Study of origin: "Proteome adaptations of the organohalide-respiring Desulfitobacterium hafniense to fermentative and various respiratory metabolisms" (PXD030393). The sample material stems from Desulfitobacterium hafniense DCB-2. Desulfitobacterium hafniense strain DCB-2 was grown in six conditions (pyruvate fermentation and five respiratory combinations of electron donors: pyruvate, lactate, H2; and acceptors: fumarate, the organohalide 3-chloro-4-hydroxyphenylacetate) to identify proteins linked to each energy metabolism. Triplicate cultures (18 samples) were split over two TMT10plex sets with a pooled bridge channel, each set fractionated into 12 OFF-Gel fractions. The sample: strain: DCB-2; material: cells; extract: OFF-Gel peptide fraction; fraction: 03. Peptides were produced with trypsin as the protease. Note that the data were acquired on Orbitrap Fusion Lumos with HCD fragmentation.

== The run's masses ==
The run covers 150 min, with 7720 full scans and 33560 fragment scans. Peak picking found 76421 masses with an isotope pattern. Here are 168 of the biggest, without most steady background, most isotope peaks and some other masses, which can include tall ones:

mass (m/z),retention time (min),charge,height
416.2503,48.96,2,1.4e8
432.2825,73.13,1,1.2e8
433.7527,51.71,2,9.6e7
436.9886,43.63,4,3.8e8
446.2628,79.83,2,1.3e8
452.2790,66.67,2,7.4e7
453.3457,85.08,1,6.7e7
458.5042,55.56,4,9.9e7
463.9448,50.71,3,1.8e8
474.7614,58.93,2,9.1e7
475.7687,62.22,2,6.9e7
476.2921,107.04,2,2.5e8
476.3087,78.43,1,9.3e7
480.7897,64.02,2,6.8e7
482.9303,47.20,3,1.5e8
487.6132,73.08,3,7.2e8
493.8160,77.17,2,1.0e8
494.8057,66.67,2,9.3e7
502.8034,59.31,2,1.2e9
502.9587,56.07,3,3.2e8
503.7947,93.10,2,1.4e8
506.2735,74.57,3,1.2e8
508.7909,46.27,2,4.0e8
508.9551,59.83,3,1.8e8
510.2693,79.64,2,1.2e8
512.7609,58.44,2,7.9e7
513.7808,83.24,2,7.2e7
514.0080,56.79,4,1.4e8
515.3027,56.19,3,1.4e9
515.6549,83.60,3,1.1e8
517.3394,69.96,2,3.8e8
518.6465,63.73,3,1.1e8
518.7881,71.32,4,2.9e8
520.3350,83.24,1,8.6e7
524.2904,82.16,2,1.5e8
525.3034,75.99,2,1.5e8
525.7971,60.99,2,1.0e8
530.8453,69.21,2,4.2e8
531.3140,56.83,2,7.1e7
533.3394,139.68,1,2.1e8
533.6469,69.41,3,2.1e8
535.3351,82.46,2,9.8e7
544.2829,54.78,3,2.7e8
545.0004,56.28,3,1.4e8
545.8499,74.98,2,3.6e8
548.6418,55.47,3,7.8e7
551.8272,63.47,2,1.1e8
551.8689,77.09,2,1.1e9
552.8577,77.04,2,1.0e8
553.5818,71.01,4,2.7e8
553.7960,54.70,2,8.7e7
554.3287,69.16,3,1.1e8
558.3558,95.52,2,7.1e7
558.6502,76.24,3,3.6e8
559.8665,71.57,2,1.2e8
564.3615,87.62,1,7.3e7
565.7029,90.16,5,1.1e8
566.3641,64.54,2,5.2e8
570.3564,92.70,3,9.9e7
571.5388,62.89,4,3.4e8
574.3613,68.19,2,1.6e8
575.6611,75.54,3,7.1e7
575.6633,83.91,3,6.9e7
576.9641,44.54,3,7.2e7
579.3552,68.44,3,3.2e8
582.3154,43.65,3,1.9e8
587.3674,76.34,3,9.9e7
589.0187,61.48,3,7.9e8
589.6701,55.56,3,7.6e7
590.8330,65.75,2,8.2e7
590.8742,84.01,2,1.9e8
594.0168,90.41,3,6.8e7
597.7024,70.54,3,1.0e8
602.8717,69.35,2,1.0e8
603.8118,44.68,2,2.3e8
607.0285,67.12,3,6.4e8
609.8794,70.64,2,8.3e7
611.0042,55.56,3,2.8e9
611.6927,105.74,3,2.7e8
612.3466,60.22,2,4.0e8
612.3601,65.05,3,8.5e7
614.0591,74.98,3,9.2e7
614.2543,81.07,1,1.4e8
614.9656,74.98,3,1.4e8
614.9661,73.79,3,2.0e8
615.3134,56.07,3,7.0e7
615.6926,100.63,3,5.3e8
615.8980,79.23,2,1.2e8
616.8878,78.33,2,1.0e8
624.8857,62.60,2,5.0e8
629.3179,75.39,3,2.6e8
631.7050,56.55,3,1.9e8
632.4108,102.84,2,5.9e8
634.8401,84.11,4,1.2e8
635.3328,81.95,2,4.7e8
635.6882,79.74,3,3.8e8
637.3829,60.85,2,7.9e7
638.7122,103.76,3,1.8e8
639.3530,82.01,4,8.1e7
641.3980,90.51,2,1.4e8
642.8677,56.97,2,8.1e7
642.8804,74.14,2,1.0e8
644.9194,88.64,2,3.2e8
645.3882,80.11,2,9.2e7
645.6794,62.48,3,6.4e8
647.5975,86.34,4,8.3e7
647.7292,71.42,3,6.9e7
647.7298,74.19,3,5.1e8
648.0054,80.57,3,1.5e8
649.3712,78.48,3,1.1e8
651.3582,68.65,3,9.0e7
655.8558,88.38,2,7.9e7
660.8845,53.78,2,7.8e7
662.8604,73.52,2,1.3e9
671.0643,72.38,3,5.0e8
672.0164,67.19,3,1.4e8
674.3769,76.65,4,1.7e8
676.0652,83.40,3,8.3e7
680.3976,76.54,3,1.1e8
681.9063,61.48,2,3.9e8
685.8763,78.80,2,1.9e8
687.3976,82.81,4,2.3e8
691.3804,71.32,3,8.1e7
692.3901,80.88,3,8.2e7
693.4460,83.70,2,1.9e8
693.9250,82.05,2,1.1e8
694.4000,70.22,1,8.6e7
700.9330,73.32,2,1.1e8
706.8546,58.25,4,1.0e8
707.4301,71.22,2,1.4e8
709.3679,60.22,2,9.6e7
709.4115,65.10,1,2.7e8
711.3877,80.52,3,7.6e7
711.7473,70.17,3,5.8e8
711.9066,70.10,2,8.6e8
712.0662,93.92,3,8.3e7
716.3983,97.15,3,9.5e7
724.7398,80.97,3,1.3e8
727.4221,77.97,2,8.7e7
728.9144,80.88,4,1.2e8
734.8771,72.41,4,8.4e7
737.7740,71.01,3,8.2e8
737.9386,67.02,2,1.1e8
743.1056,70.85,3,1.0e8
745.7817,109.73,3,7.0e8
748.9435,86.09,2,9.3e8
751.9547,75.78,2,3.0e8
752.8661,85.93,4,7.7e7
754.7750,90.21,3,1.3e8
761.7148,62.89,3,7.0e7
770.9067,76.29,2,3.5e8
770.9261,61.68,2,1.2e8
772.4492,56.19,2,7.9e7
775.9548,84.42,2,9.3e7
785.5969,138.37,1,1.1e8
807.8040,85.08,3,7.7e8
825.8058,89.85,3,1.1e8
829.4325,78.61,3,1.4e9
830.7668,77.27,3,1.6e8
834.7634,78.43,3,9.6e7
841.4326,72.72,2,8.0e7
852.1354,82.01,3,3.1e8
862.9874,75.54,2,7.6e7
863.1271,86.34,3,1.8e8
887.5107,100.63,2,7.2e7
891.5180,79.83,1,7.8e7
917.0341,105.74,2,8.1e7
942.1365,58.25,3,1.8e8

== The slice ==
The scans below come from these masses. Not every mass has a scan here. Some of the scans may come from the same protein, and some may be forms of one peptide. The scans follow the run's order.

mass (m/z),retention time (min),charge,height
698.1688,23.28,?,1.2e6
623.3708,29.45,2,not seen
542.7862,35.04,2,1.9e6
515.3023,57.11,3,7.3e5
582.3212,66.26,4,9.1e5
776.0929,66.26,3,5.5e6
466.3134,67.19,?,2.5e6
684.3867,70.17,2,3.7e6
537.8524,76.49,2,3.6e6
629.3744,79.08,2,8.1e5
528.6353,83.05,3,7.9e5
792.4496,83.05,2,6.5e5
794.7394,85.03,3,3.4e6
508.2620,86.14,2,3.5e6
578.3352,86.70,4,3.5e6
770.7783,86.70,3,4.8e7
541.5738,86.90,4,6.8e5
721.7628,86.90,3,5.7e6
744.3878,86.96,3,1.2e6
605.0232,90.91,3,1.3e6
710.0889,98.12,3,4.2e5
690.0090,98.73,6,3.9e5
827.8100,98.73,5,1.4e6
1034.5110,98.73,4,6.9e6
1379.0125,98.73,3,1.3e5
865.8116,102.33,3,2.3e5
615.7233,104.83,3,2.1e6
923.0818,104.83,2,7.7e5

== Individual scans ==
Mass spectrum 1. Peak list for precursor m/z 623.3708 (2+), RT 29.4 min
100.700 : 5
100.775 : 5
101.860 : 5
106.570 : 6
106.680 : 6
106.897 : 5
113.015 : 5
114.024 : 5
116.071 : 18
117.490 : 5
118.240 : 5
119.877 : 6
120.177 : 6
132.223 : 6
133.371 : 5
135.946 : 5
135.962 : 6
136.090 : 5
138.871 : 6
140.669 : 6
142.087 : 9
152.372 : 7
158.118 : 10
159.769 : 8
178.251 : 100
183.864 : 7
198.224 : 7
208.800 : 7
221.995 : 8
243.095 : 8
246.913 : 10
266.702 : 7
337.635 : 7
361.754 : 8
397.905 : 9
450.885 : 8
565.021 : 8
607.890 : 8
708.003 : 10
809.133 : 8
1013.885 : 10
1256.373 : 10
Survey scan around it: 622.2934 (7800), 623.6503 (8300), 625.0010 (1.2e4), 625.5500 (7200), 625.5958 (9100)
Marked peaks: nothing assigned
Interpretation: unknown

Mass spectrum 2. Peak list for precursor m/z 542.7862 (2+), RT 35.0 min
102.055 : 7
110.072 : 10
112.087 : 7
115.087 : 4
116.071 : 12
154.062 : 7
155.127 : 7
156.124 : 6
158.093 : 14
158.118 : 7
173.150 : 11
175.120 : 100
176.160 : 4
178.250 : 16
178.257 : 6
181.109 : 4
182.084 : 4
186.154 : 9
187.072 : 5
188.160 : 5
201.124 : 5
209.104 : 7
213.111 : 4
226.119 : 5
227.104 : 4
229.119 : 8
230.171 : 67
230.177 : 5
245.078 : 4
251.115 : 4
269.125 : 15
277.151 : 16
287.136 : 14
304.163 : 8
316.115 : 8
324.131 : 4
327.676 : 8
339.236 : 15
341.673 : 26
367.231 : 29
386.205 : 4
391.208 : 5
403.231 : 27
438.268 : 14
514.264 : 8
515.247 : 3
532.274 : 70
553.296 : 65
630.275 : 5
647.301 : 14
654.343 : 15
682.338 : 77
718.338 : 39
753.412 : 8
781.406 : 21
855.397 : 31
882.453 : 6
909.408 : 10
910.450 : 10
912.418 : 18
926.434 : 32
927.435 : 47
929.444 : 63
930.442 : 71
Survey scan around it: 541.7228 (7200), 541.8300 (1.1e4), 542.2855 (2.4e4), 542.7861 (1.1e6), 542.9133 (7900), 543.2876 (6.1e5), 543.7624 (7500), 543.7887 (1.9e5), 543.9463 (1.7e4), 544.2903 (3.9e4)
Marked peaks:
y1 +R 175.120
y2 +E 304.163
y3 +V 403.231
y4 +E 532.274
y5 +D 647.301
y6 +A 718.338
b1 +[+229.1629]-H 367.231
b2 +A 438.268
b3 +D 553.296
b4 +E 682.338
b4^2+ 341.673
b5 +V 781.406
b5^2+ 391.208
b6 +E 910.450
y1-17 158.093
y2-17 287.136
y3-17 386.205
y4-18 514.264
y4-17 515.247
y5-17 630.275
a1 339.236
a4 654.343
a5 753.412
a6 882.453
internal AD 187.072
internal EV-28 201.124
internal EV 229.119
internal DE 245.078
internal ADE 316.115
imm. E 102.055
imm. H 110.072
imm. R-17 112.087
cleaved tag 230.171
Interpretation: [+229.1629]-HADEVER
Conf.: 99%
Protein: D-lactate dehydrogenase (Cytochrome) (Dhaf_4382, B8FVI5)

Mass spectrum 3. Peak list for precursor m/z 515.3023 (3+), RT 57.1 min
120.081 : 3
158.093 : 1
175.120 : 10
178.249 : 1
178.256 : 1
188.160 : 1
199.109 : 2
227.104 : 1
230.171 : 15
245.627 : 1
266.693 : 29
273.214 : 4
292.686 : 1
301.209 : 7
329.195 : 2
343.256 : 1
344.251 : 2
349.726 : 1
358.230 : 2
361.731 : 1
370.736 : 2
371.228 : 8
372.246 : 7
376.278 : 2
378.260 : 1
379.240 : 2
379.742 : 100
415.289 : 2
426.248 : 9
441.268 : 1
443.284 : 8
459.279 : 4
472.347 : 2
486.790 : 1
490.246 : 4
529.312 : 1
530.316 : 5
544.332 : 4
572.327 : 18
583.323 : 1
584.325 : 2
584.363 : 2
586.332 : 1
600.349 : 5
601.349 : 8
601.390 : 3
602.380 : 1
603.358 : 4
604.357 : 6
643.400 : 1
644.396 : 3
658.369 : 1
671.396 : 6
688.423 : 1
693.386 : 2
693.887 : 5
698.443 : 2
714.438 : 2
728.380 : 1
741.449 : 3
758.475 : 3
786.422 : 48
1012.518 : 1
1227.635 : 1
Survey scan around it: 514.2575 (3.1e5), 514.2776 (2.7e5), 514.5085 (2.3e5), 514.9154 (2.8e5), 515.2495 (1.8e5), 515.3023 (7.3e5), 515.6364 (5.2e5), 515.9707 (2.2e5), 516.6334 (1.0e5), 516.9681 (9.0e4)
Marked peaks:
y1 +R 175.120
y2^2+ +K[+229.1629] 266.693
y4 +PE 758.475
y4^2+ 379.742
y6^2+ +VD 486.790
b1 +[+229.1629]-A 301.209
b2 +A 372.246
b3 +A 443.284
b4 +E 572.327
b5 +V 671.396
b6 +D 786.422
b8 +PE 1012.518
y1-17 158.093
y3-17 644.396
y4-17 741.449
y4-18^2+ 370.736
y4-17^2+ 371.228
a1 273.214
a2 344.251
a3 415.289
a4 544.332
a5 643.400
internal PE-28 199.109
internal PE 227.104
internal PEK[+229.1629] 584.363
cleaved tag 230.171
Interpretation: [+229.1629]-AAAEVDPEK[+229.1629]R
Conf.: 99%
Protein: Extracellular solute-binding protein family 5 (Dhaf_3016, B8FZX8)

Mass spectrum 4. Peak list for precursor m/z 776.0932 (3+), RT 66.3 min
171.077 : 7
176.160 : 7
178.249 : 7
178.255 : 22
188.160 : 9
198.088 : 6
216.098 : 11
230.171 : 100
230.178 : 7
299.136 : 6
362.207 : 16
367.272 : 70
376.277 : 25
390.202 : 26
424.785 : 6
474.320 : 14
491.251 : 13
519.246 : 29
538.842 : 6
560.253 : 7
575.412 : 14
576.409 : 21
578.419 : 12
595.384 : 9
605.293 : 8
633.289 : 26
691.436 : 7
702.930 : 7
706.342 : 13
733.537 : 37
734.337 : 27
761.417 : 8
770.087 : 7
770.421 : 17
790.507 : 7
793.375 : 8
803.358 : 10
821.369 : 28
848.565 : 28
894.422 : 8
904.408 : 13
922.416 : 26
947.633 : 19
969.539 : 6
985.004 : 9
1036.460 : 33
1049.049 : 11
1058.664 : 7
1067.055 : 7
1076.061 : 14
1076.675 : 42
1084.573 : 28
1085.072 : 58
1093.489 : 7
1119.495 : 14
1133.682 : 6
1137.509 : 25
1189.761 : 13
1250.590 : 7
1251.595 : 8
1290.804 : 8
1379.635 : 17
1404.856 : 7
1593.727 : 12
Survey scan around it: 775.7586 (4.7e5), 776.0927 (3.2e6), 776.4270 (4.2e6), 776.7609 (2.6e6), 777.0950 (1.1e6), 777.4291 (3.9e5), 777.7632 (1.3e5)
Marked peaks:
y1 +K[+229.1629] 376.277
y2 +K[+229.1629] 733.537
y2^2+ 367.272
y3 +D 848.565
y3^2+ 424.785
y4 +V 947.633
y4^2+ 474.320
y5 +E 1076.675
y5^2+ 538.842
y6 +I 1189.761
y6^2+ 595.384
y7 +T 1290.804
y8 +N 1404.856
y8^2+ 702.930
b1 +[+229.1629]-C[+57.0215] 390.202
b2 +E 519.246
b3 +N 633.289
b4 +T 734.337
b5 +S 821.369
b6 +T 922.416
b7 +N 1036.460
b8 +T 1137.509
b9 +I 1250.590
b10 +E 1379.635
b12 +VD 1593.727
y5-18 1058.664
b5-18 803.358
b6-18 904.408
b8-18 1119.495
a1 362.207
a2 491.251
a3 605.293
a4 706.342
a5 793.375
a6 894.422
precursor-18^3+ 770.087
precursor-17^3+ 770.421
internal NT-18 198.088
internal NT 216.098
cleaved tag 230.171
b9 isotope 1251.595
Interpretation: [+229.1629]-C[+57.0215]ENTSTNTIEVDK[+229.1629]K[+229.1629]
Conf.: 99%
Protein: SHOCT domain-containing protein (Dhaf_2151, B8FS47)

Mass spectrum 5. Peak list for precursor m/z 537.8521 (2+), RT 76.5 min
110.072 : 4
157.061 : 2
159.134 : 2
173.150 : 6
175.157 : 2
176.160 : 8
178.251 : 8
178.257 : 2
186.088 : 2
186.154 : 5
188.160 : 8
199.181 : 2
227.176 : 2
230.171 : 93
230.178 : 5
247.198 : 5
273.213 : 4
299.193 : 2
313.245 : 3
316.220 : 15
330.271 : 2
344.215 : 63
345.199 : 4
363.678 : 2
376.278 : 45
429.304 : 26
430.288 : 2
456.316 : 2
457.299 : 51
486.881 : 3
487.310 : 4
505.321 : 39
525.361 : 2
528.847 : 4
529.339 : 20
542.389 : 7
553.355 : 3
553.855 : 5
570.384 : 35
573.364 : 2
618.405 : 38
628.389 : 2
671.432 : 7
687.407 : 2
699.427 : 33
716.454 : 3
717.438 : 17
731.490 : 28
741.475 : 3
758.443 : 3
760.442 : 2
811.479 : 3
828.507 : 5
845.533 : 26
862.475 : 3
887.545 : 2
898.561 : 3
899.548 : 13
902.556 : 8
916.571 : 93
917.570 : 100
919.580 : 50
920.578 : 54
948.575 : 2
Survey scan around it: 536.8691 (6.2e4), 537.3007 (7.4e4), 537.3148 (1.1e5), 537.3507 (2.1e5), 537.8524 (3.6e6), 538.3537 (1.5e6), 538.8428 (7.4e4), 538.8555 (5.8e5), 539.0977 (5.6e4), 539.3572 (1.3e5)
Marked peaks: nothing assigned
Interpretation: no reliable match

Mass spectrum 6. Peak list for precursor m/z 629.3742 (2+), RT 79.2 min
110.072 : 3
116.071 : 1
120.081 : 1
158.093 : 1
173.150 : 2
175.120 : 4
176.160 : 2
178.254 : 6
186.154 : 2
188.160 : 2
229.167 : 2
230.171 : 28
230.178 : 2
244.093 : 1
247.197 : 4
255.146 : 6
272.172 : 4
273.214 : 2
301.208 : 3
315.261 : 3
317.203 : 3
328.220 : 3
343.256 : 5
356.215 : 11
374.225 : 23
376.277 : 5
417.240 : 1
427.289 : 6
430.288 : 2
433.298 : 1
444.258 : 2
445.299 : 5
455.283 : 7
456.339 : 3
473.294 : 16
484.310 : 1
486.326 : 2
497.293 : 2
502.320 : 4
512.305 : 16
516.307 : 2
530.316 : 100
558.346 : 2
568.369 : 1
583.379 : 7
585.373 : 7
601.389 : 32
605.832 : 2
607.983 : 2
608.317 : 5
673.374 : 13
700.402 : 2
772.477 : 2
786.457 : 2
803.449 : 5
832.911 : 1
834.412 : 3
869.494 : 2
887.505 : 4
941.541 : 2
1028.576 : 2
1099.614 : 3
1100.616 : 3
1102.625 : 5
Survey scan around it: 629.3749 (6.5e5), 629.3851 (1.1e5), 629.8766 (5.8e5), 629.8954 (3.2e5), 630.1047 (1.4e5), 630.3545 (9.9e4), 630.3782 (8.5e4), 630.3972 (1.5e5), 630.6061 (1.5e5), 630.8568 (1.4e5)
Marked peaks:
y1 +R 175.120
y2 +P 272.172
y5 +ITV 585.373
y6 +D 700.402
y8 +IQ 941.541
b1 +[+229.1629]-S 317.203
b2 +I 430.288
b3 +Q 558.346
b4 +D 673.374
b5 +I 786.457
b6 +T 887.505
y1-17 158.093
y2-17 255.146
b6-18 869.494
cleaved tag 230.171
Interpretation: [+229.1629]-SIQDITVPR
Conf.: 90%
Protein: D-lactate dehydrogenase (Cytochrome) (Dhaf_4382, B8FVI5)

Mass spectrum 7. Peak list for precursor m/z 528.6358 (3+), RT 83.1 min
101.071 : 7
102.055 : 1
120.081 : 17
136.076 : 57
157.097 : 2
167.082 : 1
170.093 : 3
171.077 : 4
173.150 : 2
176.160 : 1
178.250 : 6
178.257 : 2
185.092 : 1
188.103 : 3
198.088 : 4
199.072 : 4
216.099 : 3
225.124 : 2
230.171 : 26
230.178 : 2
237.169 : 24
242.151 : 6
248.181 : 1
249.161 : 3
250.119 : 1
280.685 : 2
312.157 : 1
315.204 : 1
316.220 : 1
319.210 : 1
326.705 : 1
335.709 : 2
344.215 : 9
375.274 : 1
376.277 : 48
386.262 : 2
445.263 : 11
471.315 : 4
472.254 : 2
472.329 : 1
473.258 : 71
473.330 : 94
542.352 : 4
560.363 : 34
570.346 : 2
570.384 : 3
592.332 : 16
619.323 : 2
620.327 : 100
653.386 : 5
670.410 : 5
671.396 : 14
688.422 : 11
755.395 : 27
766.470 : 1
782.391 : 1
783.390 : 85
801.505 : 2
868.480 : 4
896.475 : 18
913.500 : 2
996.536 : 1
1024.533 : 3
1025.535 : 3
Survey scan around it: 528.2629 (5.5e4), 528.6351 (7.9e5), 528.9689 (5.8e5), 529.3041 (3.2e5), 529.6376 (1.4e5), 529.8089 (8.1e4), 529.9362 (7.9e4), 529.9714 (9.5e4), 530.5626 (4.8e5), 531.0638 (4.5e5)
Marked peaks:
y1 +K[+229.1629] 376.277
y2 +P 473.330
y2^2+ 237.169
y3 +S 560.363
y3^2+ 280.685
y4 +Q 688.422
y5 +L 801.505
b1 +[+229.1629]-N 344.215
b2 +E 473.258
b3 +F 620.327
b4 +Y 783.390
b5 +L 896.475
b6 +Q 1024.533
y3-18 542.352
y4-18 670.410
y4-17 671.396
y4-18^2+ 335.709
a1 316.220
a2 445.263
a3 592.332
a4 755.395
a5 868.480
a6 996.536
internal SP-28 157.097
internal SP-18 167.082
internal SP 185.092
internal QS-28 188.103
internal QS-18 198.088
internal QS 216.099
internal LQ 242.151
imm. Q 101.071
imm. E 102.055
imm. F 120.081
imm. Y 136.076
cleaved tag 230.171
b6 isotope 1025.535
Interpretation: [+229.1629]-NEFYLQSPK[+229.1629]
Conf.: 99%
Protein: Extracellular solute-binding protein family 5 (Dhaf_3016, B8FZX8)

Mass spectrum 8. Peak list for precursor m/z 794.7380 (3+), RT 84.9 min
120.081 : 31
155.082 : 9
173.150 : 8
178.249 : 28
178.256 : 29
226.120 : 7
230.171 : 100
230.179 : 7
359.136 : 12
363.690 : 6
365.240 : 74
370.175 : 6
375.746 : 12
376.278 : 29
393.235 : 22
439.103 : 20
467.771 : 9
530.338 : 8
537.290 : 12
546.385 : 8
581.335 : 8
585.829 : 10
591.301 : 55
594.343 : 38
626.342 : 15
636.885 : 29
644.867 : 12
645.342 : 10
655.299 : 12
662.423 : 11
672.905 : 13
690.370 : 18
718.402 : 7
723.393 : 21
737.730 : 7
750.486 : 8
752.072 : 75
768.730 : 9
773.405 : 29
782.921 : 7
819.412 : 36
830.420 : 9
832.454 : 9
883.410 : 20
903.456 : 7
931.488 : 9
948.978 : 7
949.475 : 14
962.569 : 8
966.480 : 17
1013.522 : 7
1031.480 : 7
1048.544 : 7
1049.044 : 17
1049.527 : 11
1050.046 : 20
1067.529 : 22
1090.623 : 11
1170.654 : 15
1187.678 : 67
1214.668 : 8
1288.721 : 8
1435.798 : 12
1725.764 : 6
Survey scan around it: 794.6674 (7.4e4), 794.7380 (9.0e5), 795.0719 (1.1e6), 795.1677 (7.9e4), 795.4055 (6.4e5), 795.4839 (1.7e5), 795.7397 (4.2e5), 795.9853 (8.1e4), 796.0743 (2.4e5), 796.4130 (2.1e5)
Marked peaks:
y1 +K[+229.1629] 376.278
y4 +AFR 750.486
y4^2+ 375.746
y9^2+ 626.342
b1 +[+229.1629]-Y 393.235
b3 +M[+15.9949]D 655.299
b5 +VE 883.410
y3-17 662.423
y6-64 962.569
y8-64 1090.623
y9-64 1187.678
y9-64^2+ 594.343
y10-64 1288.721
y11-64 1435.798
b3-64 591.301
b4-64 690.370
b5-64 819.412
b6-64 966.480
b7-64 1067.529
a1 365.240
precursor-64^3+ 773.405
imm. F 120.081
cleaved tag 230.171
Interpretation: [+229.1629]-YM[+15.9949]DVEFTPGAM[+15.9949]EAFRK[+229.1629]
Conf.: 90%
Protein: D-lactate dehydrogenase (Cytochrome) (Dhaf_4382, B8FVI5)

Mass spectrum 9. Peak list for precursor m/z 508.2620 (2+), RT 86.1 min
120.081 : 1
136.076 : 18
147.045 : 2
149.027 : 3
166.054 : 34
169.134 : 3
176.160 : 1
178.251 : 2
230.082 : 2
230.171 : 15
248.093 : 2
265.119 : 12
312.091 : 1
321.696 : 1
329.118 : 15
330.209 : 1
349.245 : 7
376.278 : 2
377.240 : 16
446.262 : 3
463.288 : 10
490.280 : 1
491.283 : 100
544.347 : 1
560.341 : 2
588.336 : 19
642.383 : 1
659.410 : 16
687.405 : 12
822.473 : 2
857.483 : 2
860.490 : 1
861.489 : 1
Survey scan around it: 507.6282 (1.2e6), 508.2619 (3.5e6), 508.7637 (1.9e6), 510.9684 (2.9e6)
Marked peaks:
cleaved tag 230.171
Interpretation: [+229.1629]-GTNSHDR
Conf.: 50%
Protein: DNA mismatch repair protein MutS domain protein (Dhaf_3595, B8FQS5), if the peptide is right

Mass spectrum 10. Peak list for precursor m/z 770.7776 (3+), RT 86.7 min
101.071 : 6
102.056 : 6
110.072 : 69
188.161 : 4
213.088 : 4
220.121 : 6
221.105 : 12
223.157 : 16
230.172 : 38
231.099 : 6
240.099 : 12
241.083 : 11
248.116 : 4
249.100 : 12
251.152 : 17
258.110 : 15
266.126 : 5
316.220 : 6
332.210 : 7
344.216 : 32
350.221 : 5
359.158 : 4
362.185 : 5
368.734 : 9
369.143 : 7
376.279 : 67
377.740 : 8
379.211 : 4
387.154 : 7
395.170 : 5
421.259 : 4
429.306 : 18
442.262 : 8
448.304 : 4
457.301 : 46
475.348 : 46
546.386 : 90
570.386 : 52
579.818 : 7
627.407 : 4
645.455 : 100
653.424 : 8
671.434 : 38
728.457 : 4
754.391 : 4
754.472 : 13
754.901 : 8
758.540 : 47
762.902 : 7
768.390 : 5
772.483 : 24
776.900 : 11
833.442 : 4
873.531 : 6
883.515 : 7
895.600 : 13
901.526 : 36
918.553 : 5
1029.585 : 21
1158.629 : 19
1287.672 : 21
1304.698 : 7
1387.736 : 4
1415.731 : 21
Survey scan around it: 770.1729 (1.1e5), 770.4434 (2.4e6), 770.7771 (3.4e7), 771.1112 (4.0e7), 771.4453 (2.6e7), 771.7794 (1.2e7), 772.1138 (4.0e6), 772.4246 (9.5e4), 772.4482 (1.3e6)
Marked peaks:
y1 +K[+229.1629] 376.279
y2 +V 475.348
y3 +A 546.386
y4 +V 645.455
y5 +L 758.540
y6 +H 895.600
y6^2+ 448.304
b1 +[+229.1629]-N 344.216
b2 +I 457.301
b3 +L 570.386
b4 +T 671.434
b5 +T 772.483
b6 +E 901.526
b7 +Q 1029.585
b8 +E 1158.629
b9 +E 1287.672
b10 +Q 1415.731
b11^2+ +H 776.900
b12^2+ +L 833.442
b4-18 653.424
b5-18 754.472
b6-18 883.515
b11-17^2+ 768.390
a1 316.220
a2 429.306
a6 873.531
a10 1387.736
internal TE-18 213.088
internal HL-28 223.157
internal TE 231.099
internal EQ-18 240.099
internal HL 251.152
internal EQ 258.110
internal QH 266.126
internal HLV 350.221
internal TEQ 359.158
internal EQE-18 369.143
internal QHL 379.211
internal EQE 387.154
internal EQH 395.170
internal HLVA 421.259
imm. Q 101.071
imm. E 102.056
imm. H 110.072
cleaved tag 230.172
Interpretation: [+229.1629]-NILTTEQEEQHLVAVK[+229.1629]
Conf.: 99%
Protein: Putative formate dehydrogenase formation protein FdhE (Dhaf_4268, B8FUK3)

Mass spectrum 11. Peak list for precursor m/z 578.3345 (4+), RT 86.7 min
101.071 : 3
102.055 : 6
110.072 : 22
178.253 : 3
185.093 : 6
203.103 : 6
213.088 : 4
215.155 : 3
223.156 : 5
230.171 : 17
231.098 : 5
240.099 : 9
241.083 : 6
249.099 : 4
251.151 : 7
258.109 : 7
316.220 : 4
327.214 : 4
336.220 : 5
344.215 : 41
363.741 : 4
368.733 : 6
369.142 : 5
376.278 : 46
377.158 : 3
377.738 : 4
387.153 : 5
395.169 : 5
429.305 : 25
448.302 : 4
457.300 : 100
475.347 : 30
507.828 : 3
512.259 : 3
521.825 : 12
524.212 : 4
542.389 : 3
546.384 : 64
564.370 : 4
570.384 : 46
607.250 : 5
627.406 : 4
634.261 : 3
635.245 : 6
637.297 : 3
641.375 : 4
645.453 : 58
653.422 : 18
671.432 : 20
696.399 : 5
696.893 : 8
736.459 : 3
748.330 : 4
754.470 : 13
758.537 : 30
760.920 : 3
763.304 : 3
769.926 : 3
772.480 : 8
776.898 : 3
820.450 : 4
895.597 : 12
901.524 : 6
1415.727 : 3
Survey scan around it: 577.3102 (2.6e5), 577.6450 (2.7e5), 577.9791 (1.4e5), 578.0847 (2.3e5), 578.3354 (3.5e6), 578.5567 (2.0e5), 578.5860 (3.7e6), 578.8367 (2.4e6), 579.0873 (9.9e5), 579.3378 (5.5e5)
The same neutral mass as scan 10, at another charge and at about the same time. The peaks in common include that scan's b11^2+, y1, y2, y3, y4, y5, y6 and y6^2+.
Marked peaks:
y1 +K[+229.1629] 376.278
y2 +V 475.347
y3 +A 546.384
y4 +V 645.453
y5 +L 758.537
y6 +H 895.597
y6^2+ 448.302
y9^2+ +EEQ 641.375
y11^2+ +EQ 769.926
y12^2+ +T 820.450
b1 +[+229.1629]-N 344.215
b2 +I 457.300
b3 +L 570.384
b4 +T 671.432
b5 +T 772.480
b6 +E 901.524
b10 1415.727
b11^2+ +H 776.898
y10-18^2+ 696.399
y10-17^2+ 696.893
y11-18^2+ 760.920
b4-18 653.422
b5-18 754.470
a1 316.220
a2 429.305
a3 542.389
internal TT-18 185.093
internal TT 203.103
internal TE-18 213.088
internal HL-28 223.156
internal TE 231.098
internal EQ-18 240.099
internal HL 251.151
internal EQ 258.109
internal EQE-18 369.142
internal EQH-18 377.158
internal EQE 387.153
internal EQH 395.169
internal EEQH 524.212
imm. Q 101.071
imm. E 102.055
imm. H 110.072
cleaved tag 230.171
Interpretation: [+229.1629]-NILTTEQEEQHLVAVK[+229.1629]
Conf.: 99%
Protein: Putative formate dehydrogenase formation protein FdhE (Dhaf_4268, B8FUK3)

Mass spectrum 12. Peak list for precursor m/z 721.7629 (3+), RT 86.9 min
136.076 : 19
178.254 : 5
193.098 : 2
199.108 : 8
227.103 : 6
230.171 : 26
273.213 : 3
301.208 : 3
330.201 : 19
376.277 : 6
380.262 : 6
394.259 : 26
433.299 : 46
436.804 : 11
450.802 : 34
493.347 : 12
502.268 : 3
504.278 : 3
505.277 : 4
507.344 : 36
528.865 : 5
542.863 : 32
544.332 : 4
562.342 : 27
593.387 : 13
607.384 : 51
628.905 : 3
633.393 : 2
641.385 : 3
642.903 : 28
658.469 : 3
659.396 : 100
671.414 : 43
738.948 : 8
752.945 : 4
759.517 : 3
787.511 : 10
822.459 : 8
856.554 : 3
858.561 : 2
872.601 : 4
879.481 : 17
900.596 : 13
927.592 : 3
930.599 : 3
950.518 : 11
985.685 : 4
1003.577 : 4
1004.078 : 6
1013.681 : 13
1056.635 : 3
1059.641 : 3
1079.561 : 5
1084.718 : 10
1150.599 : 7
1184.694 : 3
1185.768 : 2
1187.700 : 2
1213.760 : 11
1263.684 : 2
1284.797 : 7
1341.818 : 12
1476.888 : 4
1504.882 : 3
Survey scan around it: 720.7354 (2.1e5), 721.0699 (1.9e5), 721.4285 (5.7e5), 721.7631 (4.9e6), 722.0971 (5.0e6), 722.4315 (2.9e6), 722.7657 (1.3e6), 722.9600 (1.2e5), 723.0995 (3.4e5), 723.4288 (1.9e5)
Marked peaks:
y1 +K[+229.1629] 376.277
y2 +G 433.299
y3 +E 562.342
y4 +P 659.396
y4^2+ 330.201
y5 +Y 822.459
y6 +G 879.481
y7 +A 950.518
y8 +E 1079.561
y9 +A 1150.599
y10 +L 1263.684
b1 +[+229.1629]-A 301.208
b2 +K[+229.1629] 658.469
b3 +E 787.511
b3^2+ 394.259
b4 +L 900.596
b4^2+ 450.802
b5 +L 1013.681
b5^2+ 507.344
b6 +A 1084.718
b6^2+ 542.863
b7 +E 1213.760
b7^2+ 607.384
b8 +A 1284.797
b8^2+ 642.903
b9 +G 1341.818
b9^2+ 671.414
b10 +Y 1504.882
b10^2+ 752.945
y3-18 544.332
y4-18 641.385
a1 273.213
a3 759.517
a4 872.601
a5 985.685
a7 1185.768
a10 1476.888
internal PE-28 199.108
internal PE 227.103
imm. Y 136.076
cleaved tag 230.171
Interpretation: [+229.1629]-AK[+229.1629]ELLAEAGYPEGK[+229.1629]
Conf.: 99%
Protein: Extracellular solute-binding protein family 5 (Dhaf_3016, B8FZX8)

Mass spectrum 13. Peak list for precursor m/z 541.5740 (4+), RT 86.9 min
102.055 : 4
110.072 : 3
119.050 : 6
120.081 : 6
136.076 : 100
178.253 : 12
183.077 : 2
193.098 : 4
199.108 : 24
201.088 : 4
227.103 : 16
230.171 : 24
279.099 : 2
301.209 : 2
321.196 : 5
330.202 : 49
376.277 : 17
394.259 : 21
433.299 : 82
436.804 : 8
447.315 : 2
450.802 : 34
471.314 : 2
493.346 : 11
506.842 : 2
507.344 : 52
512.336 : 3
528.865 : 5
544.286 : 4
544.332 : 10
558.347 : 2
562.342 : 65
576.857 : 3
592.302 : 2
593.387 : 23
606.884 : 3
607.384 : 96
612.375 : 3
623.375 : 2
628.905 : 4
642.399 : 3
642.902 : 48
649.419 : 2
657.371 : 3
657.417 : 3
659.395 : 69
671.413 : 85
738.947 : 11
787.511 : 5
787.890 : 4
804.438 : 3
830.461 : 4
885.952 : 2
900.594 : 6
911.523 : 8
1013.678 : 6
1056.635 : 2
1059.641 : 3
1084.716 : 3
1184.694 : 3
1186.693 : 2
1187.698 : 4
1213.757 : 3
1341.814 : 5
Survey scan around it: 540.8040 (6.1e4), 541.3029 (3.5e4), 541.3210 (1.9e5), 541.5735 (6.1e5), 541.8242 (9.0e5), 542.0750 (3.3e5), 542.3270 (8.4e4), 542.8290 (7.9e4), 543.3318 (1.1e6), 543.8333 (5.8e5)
The same neutral mass as scan 12, in a different charge state and at about the same time. The peaks in common include that scan's b8^2+, b9, b9^2+, y1, y2, y3, y4 and y4^2+.
Marked peaks:
y1 +K[+229.1629] 376.277
y2 +G 433.299
y3 +E 562.342
y4 +P 659.395
y4^2+ 330.202
b1 +[+229.1629]-A 301.209
b3 +K[+229.1629]E 787.511
b3^2+ 394.259
b4 +L 900.594
b4^2+ 450.802
b5 +L 1013.678
b5^2+ 507.344
b6 +A 1084.716
b7 +E 1213.757
b7^2+ 607.384
b8^2+ +A 642.902
b9 +G 1341.814
b9^2+ 671.413
y3-18 544.332
y4-18^2+ 321.196
internal AE-18 183.077
internal PE-28 199.108
internal AE 201.088
internal PE 227.103
imm. E 102.055
imm. Y 136.076
cleaved tag 230.171
Interpretation: [+229.1629]-AK[+229.1629]ELLAEAGYPEGK[+229.1629]
Conf.: 99%
Protein: Extracellular solute-binding protein family 5 (Dhaf_3016, B8FZX8)

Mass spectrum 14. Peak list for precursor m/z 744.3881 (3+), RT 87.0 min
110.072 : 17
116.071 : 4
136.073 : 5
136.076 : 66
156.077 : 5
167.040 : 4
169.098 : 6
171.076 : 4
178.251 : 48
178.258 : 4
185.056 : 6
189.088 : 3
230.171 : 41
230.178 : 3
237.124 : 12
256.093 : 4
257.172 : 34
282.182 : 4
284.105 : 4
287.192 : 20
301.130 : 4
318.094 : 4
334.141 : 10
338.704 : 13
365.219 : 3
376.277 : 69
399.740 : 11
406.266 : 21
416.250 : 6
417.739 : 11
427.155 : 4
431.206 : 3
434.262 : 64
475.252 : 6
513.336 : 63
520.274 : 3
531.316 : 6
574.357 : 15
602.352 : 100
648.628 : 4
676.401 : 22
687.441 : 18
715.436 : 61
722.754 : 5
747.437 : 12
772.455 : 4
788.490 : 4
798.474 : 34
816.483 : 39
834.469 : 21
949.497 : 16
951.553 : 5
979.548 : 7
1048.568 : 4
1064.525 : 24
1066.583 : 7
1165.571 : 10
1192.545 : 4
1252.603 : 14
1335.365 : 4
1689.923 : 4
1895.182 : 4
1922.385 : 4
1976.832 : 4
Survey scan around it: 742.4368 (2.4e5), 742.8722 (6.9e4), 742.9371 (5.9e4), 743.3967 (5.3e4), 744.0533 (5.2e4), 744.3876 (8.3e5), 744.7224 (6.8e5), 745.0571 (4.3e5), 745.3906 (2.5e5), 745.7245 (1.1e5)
Marked peaks:
y1 +K[+229.1629] 376.277
y2 +H 513.336
y2^2+ 257.172
y3 +Y 676.401
y3^2+ 338.704
y4 +A 747.437
y5 +S 834.469
y5^2+ 417.739
y6 +D 949.497
y6^2+ 475.252
y7 +N[+0.9840] 1064.525
y8 +T 1165.571
y9 +S 1252.603
b1 +[+229.1629]-G 287.192
b2 +F 434.262
b3 +P 531.316
b4 +A 602.352
b5 +I 715.436
b6 +T 816.483
b7 +Y 979.548
b8 +S 1066.583
b2-18 416.250
b6-18 798.474
b8-18 1048.568
a2 406.266
a4 574.357
a5 687.441
a6 788.490
a7 951.553
internal PA 169.098
internal ST-18 171.076
internal ST 189.088
internal PAI 282.182
internal YH 301.130
internal N[+0.9840]DS 318.094
imm. H 110.072
imm. Y 136.076
cleaved tag 230.171
Interpretation: [+229.1629]-GFPAITYSTN[+0.9840]DSAYHK[+229.1629]
Conf.: 99%
Protein: Extracellular solute-binding protein family 5 (Dhaf_3016, B8FZX8)

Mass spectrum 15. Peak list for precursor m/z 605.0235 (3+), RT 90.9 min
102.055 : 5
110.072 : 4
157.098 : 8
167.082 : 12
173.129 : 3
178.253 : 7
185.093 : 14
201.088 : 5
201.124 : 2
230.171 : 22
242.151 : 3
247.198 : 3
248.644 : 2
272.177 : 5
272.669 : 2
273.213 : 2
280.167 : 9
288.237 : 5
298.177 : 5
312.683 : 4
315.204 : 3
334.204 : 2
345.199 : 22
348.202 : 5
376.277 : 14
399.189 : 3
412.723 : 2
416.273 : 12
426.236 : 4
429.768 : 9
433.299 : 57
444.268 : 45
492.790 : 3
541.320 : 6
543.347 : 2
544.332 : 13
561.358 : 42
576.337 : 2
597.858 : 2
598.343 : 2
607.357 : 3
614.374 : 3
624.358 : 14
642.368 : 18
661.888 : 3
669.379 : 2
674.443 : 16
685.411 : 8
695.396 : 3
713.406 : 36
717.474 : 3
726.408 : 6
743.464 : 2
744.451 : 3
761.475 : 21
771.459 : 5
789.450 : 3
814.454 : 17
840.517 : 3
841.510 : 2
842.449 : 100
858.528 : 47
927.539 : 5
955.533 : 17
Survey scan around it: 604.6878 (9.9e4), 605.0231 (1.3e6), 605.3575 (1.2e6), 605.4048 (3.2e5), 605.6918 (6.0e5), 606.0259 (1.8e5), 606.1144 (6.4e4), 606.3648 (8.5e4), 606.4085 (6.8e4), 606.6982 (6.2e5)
Marked peaks:
y1 +K[+229.1629] 376.277
y2 +G 433.299
y3 +Q 561.358
y4 +L 674.443
y5 +S 761.475
y6 +P 858.528
y6^2+ 429.768
b1 +[+229.1629]-D 345.199
b2 +V 444.268
b3 +P 541.320
b4 +T 642.368
b5 +A 713.406
b6 +E 842.449
b7 +I 955.533
y3-18 543.347
y3-17 544.332
y3-17^2+ 272.669
y5-18 743.464
y5-17 744.451
y6-18 840.517
b4-18 624.358
b5-18 695.396
a2 416.273
a4 614.374
a5 685.411
a6 814.454
a7 927.539
internal PS-28 157.098
internal PS-18 167.082
internal SL-28 173.129
internal PS 185.093
internal AE 201.088
internal SL 201.124
internal LQ 242.151
internal VPT-18 280.167
internal VPT 298.177
internal PTAE 399.189
internal PSLQ 426.236
imm. E 102.055
cleaved tag 230.171
Interpretation: [+229.1629]-DVPTAEIPSLQGK[+229.1629]
Conf.: 99%
Protein: Extracellular solute-binding protein family 5 (Dhaf_3016, B8FZX8)

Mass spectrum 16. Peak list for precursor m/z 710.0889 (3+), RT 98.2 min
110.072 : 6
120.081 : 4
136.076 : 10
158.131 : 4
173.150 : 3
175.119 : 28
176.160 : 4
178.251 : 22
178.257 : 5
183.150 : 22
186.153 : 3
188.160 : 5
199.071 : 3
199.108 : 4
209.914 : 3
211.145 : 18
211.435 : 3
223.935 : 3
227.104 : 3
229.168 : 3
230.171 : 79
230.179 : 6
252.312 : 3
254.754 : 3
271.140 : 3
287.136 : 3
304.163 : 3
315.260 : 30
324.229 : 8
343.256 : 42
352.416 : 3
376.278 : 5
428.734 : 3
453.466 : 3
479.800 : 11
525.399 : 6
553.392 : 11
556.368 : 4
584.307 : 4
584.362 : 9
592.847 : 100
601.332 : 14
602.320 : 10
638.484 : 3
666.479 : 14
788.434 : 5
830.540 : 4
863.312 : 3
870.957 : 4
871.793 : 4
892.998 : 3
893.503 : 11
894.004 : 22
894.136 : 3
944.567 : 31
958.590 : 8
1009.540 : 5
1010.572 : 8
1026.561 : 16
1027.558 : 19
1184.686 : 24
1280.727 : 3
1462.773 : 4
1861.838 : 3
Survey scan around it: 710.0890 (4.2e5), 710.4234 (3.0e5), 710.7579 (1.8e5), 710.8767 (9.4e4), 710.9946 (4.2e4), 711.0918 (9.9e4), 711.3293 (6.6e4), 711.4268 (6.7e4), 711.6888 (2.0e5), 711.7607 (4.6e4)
Marked peaks:
y1 +R 175.119
y2 +E 304.163
y5 +PTV 601.332
y6 +K[+229.1629] 958.590
y6^2+ 479.800
y8 +PE 1184.686
y8^2+ 592.847
y10 +YD 1462.773
y11^2+ +L 788.434
y13^2+ +PL 893.503
b1 +[+229.1629]-L 343.256
b3 +PL 553.392
b4 +L 666.479
b6 +YD 944.567
y2-17 287.136
y5-17 584.307
a1 315.260
a3 525.399
a4 638.484
internal PL-28 183.150
internal PT 199.108
internal PL 211.145
internal PE 227.104
internal PLL 324.229
internal K[+229.1629]PT 556.368
internal PEK[+229.1629] 584.362
internal PLLYD 602.320
imm. Y 136.076
cleaved tag 230.171
y13^2+ isotope 894.004
Interpretation: [+229.1629]-LPLLYDPEK[+229.1629]PTVER
Conf.: 99%
Protein: Uncharacterized protein (Dhaf_1791, B8FQE7)

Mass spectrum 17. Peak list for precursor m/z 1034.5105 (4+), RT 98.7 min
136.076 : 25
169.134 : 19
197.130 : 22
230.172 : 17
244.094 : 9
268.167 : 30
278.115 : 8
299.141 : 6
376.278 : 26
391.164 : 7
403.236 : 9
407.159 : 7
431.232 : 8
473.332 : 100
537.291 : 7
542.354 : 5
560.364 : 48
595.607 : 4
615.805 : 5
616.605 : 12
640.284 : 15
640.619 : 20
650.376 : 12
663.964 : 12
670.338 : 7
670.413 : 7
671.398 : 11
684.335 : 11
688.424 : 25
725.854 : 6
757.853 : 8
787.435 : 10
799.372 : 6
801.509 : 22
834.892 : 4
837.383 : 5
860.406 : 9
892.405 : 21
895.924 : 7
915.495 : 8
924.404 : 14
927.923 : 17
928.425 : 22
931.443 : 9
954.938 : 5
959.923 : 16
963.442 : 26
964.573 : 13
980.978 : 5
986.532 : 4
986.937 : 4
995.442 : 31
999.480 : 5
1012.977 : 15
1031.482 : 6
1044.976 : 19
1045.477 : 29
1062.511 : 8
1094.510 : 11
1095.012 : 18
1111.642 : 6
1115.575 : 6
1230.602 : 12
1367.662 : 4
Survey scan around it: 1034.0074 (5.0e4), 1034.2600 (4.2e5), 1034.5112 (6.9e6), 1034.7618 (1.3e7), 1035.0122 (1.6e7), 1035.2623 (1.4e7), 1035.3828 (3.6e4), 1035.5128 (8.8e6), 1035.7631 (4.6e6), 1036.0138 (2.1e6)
Compared with scan 7, the neutral mass is about 2551.13 Da heavier. The peaks in common include scan 7's y1, y2, y3, y4 and y5.
Marked peaks:
y1 +K[+229.1629] 376.278
y2 +P 473.332
y3 +S 560.364
y4 +Q 688.424
y5 +L 801.509
y6 +Y 964.573
y7 +F 1111.642
b3 +[+229.1629]-SGY 537.291
b4 +L 650.376
b5 +H 787.435
b6 +Q 915.495
b7 +A 986.532
b8 +E 1115.575
b9 +D 1230.602
b9^2+ 615.805
b10 +H 1367.662
b10^2+ 684.335
b11^2+ +M[+15.9949] 757.853
b14^2+ +M[+15.9949]AD 924.404
b14^3+ 616.605
b15^2+ +A 959.923
b15^3+ 640.284
b16^2+ +A 995.442
b16^3+ 663.964
b17^2+ +V 1044.976
b18^2+ +V 1094.510
y3-18 542.354
y4-18 670.413
y4-17 671.398
b16-17^2+ 986.937
internal VP-28 169.134
internal VP 197.130
internal NE 244.094
internal PVA 268.167
internal YN 278.115
internal NEF 391.164
internal YNE 407.159
internal PVAY 431.232
imm. Y 136.076
cleaved tag 230.172
b15^3+ isotope 640.619
b17^2+ isotope 1045.477
b18^2+ isotope 1095.012
Interpretation: [+229.1629]-SGYLHQAEDHM[+15.9949]M[+15.9949]ADAAVVPVAYYNEFYLQSPK[+229.1629]
Conf.: 99%
Protein: Extracellular solute-binding protein family 5 (Dhaf_3016, B8FZX8)

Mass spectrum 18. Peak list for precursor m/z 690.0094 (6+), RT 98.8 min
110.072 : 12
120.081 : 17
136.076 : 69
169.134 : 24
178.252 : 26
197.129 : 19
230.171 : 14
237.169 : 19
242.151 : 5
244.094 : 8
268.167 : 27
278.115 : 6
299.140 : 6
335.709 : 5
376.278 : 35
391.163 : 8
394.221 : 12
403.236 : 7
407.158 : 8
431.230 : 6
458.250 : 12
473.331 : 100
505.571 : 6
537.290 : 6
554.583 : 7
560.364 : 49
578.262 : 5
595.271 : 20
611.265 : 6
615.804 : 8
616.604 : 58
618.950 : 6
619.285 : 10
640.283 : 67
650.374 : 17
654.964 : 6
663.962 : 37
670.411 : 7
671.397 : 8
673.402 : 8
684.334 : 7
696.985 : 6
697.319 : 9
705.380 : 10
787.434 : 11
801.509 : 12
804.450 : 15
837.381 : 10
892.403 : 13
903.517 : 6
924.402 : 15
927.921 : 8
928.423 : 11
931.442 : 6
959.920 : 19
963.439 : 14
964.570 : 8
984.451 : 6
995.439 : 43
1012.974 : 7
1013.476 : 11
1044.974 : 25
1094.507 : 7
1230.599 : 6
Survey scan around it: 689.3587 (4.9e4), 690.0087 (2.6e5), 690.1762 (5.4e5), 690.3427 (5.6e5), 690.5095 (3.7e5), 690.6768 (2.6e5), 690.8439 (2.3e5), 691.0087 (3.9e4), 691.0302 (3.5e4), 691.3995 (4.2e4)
The same neutral mass as scan 17, at another charge and at about the same time. The peaks in common include that scan's b16^3+, b17^2+, b18^2+, y1, y2, y3, y5 and y6.
Marked peaks:
y1 +K[+229.1629] 376.278
y2 +P 473.331
y2^2+ 237.169
y3 +S 560.364
y5 +LQ 801.509
y6 +Y 964.570
b3 +[+229.1629]-SGY 537.290
b4 +L 650.374
b5 +H 787.434
b5^2+ 394.221
b6^2+ +Q 458.250
b9 +AED 1230.599
b9^2+ 615.804
b10^2+ +H 684.334
b11^3+ +M[+15.9949] 505.571
b12^3+ +M[+15.9949] 554.583
b13^3+ +A 578.262
b14^2+ +D 924.402
b14^3+ 616.604
b15^2+ +A 959.920
b15^3+ 640.283
b16^2+ +A 995.439
b16^3+ 663.962
b17^2+ +V 1044.974
b17^3+ 696.985
b18^2+ +V 1094.507
y4-18 670.411
y4-17 671.397
y4-18^2+ 335.709
internal VP-28 169.134
internal VP 197.129
internal LQ 242.151
internal NE 244.094
internal PVA 268.167
internal YN 278.115
internal NEF 391.163
internal YNE 407.158
internal PVAY 431.230
imm. H 110.072
imm. F 120.081
imm. Y 136.076
cleaved tag 230.171
b17^3+ isotope 697.319
Interpretation: [+229.1629]-SGYLHQAEDHM[+15.9949]M[+15.9949]ADAAVVPVAYYNEFYLQSPK[+229.1629]
Conf.: 99%
Protein: Extracellular solute-binding protein family 5 (Dhaf_3016, B8FZX8)

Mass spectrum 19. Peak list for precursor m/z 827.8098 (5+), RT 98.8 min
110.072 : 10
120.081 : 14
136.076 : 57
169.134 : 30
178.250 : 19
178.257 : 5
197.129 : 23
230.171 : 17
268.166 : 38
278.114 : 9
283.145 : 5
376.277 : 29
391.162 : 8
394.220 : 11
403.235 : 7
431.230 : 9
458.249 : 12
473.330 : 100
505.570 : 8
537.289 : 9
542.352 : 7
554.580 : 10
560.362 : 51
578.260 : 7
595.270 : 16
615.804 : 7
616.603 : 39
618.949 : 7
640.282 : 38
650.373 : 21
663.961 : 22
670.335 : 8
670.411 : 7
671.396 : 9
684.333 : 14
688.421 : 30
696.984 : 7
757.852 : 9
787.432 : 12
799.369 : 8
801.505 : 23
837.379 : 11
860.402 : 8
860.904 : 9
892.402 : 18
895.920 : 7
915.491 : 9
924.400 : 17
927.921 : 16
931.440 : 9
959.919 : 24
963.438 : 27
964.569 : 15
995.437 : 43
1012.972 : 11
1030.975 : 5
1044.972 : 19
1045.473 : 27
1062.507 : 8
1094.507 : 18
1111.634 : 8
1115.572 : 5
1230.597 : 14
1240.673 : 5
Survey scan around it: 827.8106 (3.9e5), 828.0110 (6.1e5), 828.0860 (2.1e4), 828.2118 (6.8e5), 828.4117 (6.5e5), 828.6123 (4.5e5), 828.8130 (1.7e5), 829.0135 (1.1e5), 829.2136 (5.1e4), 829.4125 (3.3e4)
The same neutral mass as scan 18, in a different charge state and at about the same time. Shared peaks include scan 18's b17^2+, b17^3+, b18^2+, y1, y2, y3, y5 and y6.
Marked peaks:
y1 +K[+229.1629] 376.277
y2 +P 473.330
y3 +S 560.362
y4 +Q 688.421
y5 +L 801.505
y6 +Y 964.569
y7 +F 1111.634
y8 +E 1240.673
b3 +[+229.1629]-SGY 537.289
b4 +L 650.373
b5 +H 787.432
b5^2+ 394.220
b6 +Q 915.491
b6^2+ 458.249
b8 +AE 1115.572
b9 +D 1230.597
b9^2+ 615.804
b10^2+ +H 684.333
b11^2+ +M[+15.9949] 757.852
b11^3+ 505.570
b12^3+ +M[+15.9949] 554.580
b13^3+ +A 578.260
b14^2+ +D 924.400
b14^3+ 616.603
b15^2+ +A 959.919
b15^3+ 640.282
b16^2+ +A 995.437
b16^3+ 663.961
b17^2+ +V 1044.972
b17^3+ 696.984
b18^2+ +V 1094.507
y3-18 542.352
y4-18 670.411
y4-17 671.396
internal VP-28 169.134
internal VP 197.129
internal PVA 268.166
internal YN 278.114
internal NEF 391.162
internal PVAY 431.230
imm. H 110.072
imm. F 120.081
imm. Y 136.076
cleaved tag 230.171
b17^2+ isotope 1045.473
Interpretation: [+229.1629]-SGYLHQAEDHM[+15.9949]M[+15.9949]ADAAVVPVAYYNEFYLQSPK[+229.1629]
Conf.: 99%
Protein: Extracellular solute-binding protein family 5 (Dhaf_3016, B8FZX8)

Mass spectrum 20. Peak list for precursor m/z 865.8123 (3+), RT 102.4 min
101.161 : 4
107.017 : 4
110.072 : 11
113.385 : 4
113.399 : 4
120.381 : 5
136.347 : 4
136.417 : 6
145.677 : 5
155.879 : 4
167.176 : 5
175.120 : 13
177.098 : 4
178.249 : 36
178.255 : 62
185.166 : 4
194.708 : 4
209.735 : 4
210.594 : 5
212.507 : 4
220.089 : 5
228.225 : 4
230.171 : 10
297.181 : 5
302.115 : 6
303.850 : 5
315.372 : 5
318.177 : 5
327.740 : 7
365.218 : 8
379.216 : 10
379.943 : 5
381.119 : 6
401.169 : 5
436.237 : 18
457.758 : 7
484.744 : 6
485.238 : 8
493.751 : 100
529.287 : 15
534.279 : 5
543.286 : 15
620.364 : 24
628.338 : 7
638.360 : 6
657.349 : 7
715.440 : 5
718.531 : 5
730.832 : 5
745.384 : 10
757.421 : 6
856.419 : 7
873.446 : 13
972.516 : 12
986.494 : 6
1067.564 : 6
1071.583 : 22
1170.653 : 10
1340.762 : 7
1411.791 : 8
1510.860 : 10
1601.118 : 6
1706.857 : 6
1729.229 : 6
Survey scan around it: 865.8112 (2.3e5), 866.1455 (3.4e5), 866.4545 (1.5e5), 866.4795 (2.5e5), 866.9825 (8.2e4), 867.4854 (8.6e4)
Marked peaks:
y1 +R 175.120
y7 745.384
y8 +Q 873.446
y9 +V 972.516
y10 +V 1071.583
y11 +V 1170.653
y13 +GL 1340.762
y14 +A 1411.791
y15 +V 1510.860
b4 620.364
b5 +H 757.421
b5^2+ 379.216
b6^2+ +N 436.237
b7 +D 986.494
b7^2+ 493.751
b8^2+ +V 543.286
b10^2+ +VA 628.338
y8-17 856.419
b7-18^2+ 484.744
b7-17^2+ 485.238
b8-18^2+ 534.279
imm. H 110.072
cleaved tag 230.171
Interpretation: [+229.1629]-YLGGHNDVVAGLVVVQGEELAAR
Conf.: 99%
Protein: Cystathionine gamma-synthase (Dhaf_1383, B8G2C1)

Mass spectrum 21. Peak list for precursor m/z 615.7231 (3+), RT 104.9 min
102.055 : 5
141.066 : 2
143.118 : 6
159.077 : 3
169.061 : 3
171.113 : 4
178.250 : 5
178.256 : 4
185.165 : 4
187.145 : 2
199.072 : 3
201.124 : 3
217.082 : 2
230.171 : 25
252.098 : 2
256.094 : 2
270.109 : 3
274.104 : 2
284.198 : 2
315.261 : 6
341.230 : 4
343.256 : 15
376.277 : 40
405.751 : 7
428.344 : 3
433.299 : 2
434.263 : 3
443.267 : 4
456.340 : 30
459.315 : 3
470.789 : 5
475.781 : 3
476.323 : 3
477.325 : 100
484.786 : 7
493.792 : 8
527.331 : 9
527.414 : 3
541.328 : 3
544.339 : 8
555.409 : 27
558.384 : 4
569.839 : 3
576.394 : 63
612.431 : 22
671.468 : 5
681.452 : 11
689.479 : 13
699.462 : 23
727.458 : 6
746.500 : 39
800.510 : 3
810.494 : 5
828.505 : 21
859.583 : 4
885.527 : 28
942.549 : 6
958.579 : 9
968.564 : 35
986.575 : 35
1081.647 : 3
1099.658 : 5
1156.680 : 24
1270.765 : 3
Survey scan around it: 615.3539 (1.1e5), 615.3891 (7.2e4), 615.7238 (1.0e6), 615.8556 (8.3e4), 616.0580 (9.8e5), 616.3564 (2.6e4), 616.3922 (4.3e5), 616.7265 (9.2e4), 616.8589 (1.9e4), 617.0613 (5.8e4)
Marked peaks:
y1 +K[+229.1629] 376.277
y2 +T 477.325
y3 +V 576.394
y4 +L 689.479
y5 +G 746.500
y6 +L 859.583
b1 +[+229.1629]-I 343.256
b2 +I 456.340
b3 +V 555.409
b4 +G 612.431
b5 +S 699.462
b6 +E 828.505
b7 +G 885.527
b8 +T 986.575
b9 +L 1099.658
b10 +G 1156.680
y2-18 459.315
y3-18 558.384
y4-18 671.468
b5-18 681.452
b6-18 810.494
b8-18 968.564
b9-18 1081.647
a1 315.261
a2 428.344
a3 527.414
a6 800.510
a8 958.579
internal GT-18 141.066
internal LG-28 143.118
internal GT 159.077
internal LG 171.113
internal SE-18 199.072
internal VT 201.124
internal SE 217.082
internal GSE-18 256.094
internal GSE 274.104
internal LGL 284.198
imm. E 102.055
cleaved tag 230.171
Interpretation: [+229.1629]-IIVGSEGTLGLVTK[+229.1629]
Conf.: 99%
Protein: D-lactate dehydrogenase (Cytochrome) (Dhaf_4382, B8FVI5)

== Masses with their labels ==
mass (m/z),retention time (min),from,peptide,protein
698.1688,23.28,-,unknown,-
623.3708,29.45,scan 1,unknown,-
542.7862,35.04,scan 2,[+229.1629]-HADEVER,D-lactate dehydrogenase (Cytochrome) (B8FVI5)
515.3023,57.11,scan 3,[+229.1629]-AAAEVDPEK[+229.1629]R,Extracellular solute-binding protein family 5 (B8FZX8)
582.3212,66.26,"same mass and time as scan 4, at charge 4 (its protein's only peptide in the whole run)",[+229.1629]-C[+57.0215]ENTSTNTIEVDK[+229.1629]K[+229.1629],SHOCT domain-containing protein (B8FS47) (rests on one peptide)
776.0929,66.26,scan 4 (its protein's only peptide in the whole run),[+229.1629]-C[+57.0215]ENTSTNTIEVDK[+229.1629]K[+229.1629],SHOCT domain-containing protein (B8FS47) (rests on one peptide)
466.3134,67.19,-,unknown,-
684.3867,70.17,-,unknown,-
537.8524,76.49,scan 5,unknown,-
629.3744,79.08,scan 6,[+229.1629]-SIQDITVPR,D-lactate dehydrogenase (Cytochrome) (B8FVI5)
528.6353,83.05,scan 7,[+229.1629]-NEFYLQSPK[+229.1629],Extracellular solute-binding protein family 5 (B8FZX8)
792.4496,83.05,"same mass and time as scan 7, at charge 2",[+229.1629]-NEFYLQSPK[+229.1629],Extracellular solute-binding protein family 5 (B8FZX8)
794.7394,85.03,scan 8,[+229.1629]-YM[+15.9949]DVEFTPGAM[+15.9949]EAFRK[+229.1629],D-lactate dehydrogenase (Cytochrome) (B8FVI5)
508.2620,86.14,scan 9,[+229.1629]-GTNSHDR (uncertain),"DNA mismatch repair protein MutS domain protein (B8FQS5), if the peptide is right"
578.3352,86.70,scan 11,[+229.1629]-NILTTEQEEQHLVAVK[+229.1629],Putative formate dehydrogenase formation protein FdhE (B8FUK3)
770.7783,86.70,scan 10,[+229.1629]-NILTTEQEEQHLVAVK[+229.1629],Putative formate dehydrogenase formation protein FdhE (B8FUK3)
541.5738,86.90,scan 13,[+229.1629]-AK[+229.1629]ELLAEAGYPEGK[+229.1629],Extracellular solute-binding protein family 5 (B8FZX8)
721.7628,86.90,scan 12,[+229.1629]-AK[+229.1629]ELLAEAGYPEGK[+229.1629],Extracellular solute-binding protein family 5 (B8FZX8)
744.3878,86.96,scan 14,[+229.1629]-GFPAITYSTN[+0.9840]DSAYHK[+229.1629],Extracellular solute-binding protein family 5 (B8FZX8)
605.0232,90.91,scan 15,[+229.1629]-DVPTAEIPSLQGK[+229.1629],Extracellular solute-binding protein family 5 (B8FZX8)
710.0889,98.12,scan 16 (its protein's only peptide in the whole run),[+229.1629]-LPLLYDPEK[+229.1629]PTVER,Uncharacterized protein (B8FQE7) (rests on one peptide)
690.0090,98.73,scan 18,[+229.1629]-SGYLHQAEDHM[+15.9949]M[+15.9949]ADAAVVPVAYYNEFYLQSPK[+229.1629],Extracellular solute-binding protein family 5 (B8FZX8)
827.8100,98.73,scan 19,[+229.1629]-SGYLHQAEDHM[+15.9949]M[+15.9949]ADAAVVPVAYYNEFYLQSPK[+229.1629],Extracellular solute-binding protein family 5 (B8FZX8)
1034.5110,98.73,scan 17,[+229.1629]-SGYLHQAEDHM[+15.9949]M[+15.9949]ADAAVVPVAYYNEFYLQSPK[+229.1629],Extracellular solute-binding protein family 5 (B8FZX8)
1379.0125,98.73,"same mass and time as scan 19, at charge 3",[+229.1629]-SGYLHQAEDHM[+15.9949]M[+15.9949]ADAAVVPVAYYNEFYLQSPK[+229.1629],Extracellular solute-binding protein family 5 (B8FZX8)
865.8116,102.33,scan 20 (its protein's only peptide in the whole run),[+229.1629]-YLGGHNDVVAGLVVVQGEELAAR,Cystathionine gamma-synthase (B8G2C1) (rests on one peptide)
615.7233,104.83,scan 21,[+229.1629]-IIVGSEGTLGLVTK[+229.1629],D-lactate dehydrogenase (Cytochrome) (B8FVI5)
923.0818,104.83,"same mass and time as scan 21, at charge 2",[+229.1629]-IIVGSEGTLGLVTK[+229.1629],D-lactate dehydrogenase (Cytochrome) (B8FVI5)

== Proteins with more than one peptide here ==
- Scans 2, 6, 8 and 21: 4 peptides of D-lactate dehydrogenase (Cytochrome) (Dhaf_4382, B8FVI5). These scans cover residues 194-207, 337-345, 387-393 and 425-440 of its 459 residues.
- Scans 3, 7, 12, 13, 14, 15, 17, 18 and 19: 6 peptides of Extracellular solute-binding protein family 5 (Dhaf_3016, B8FZX8). These scans cover residues 270-282, 374-403 and 483-524 of its 545 residues.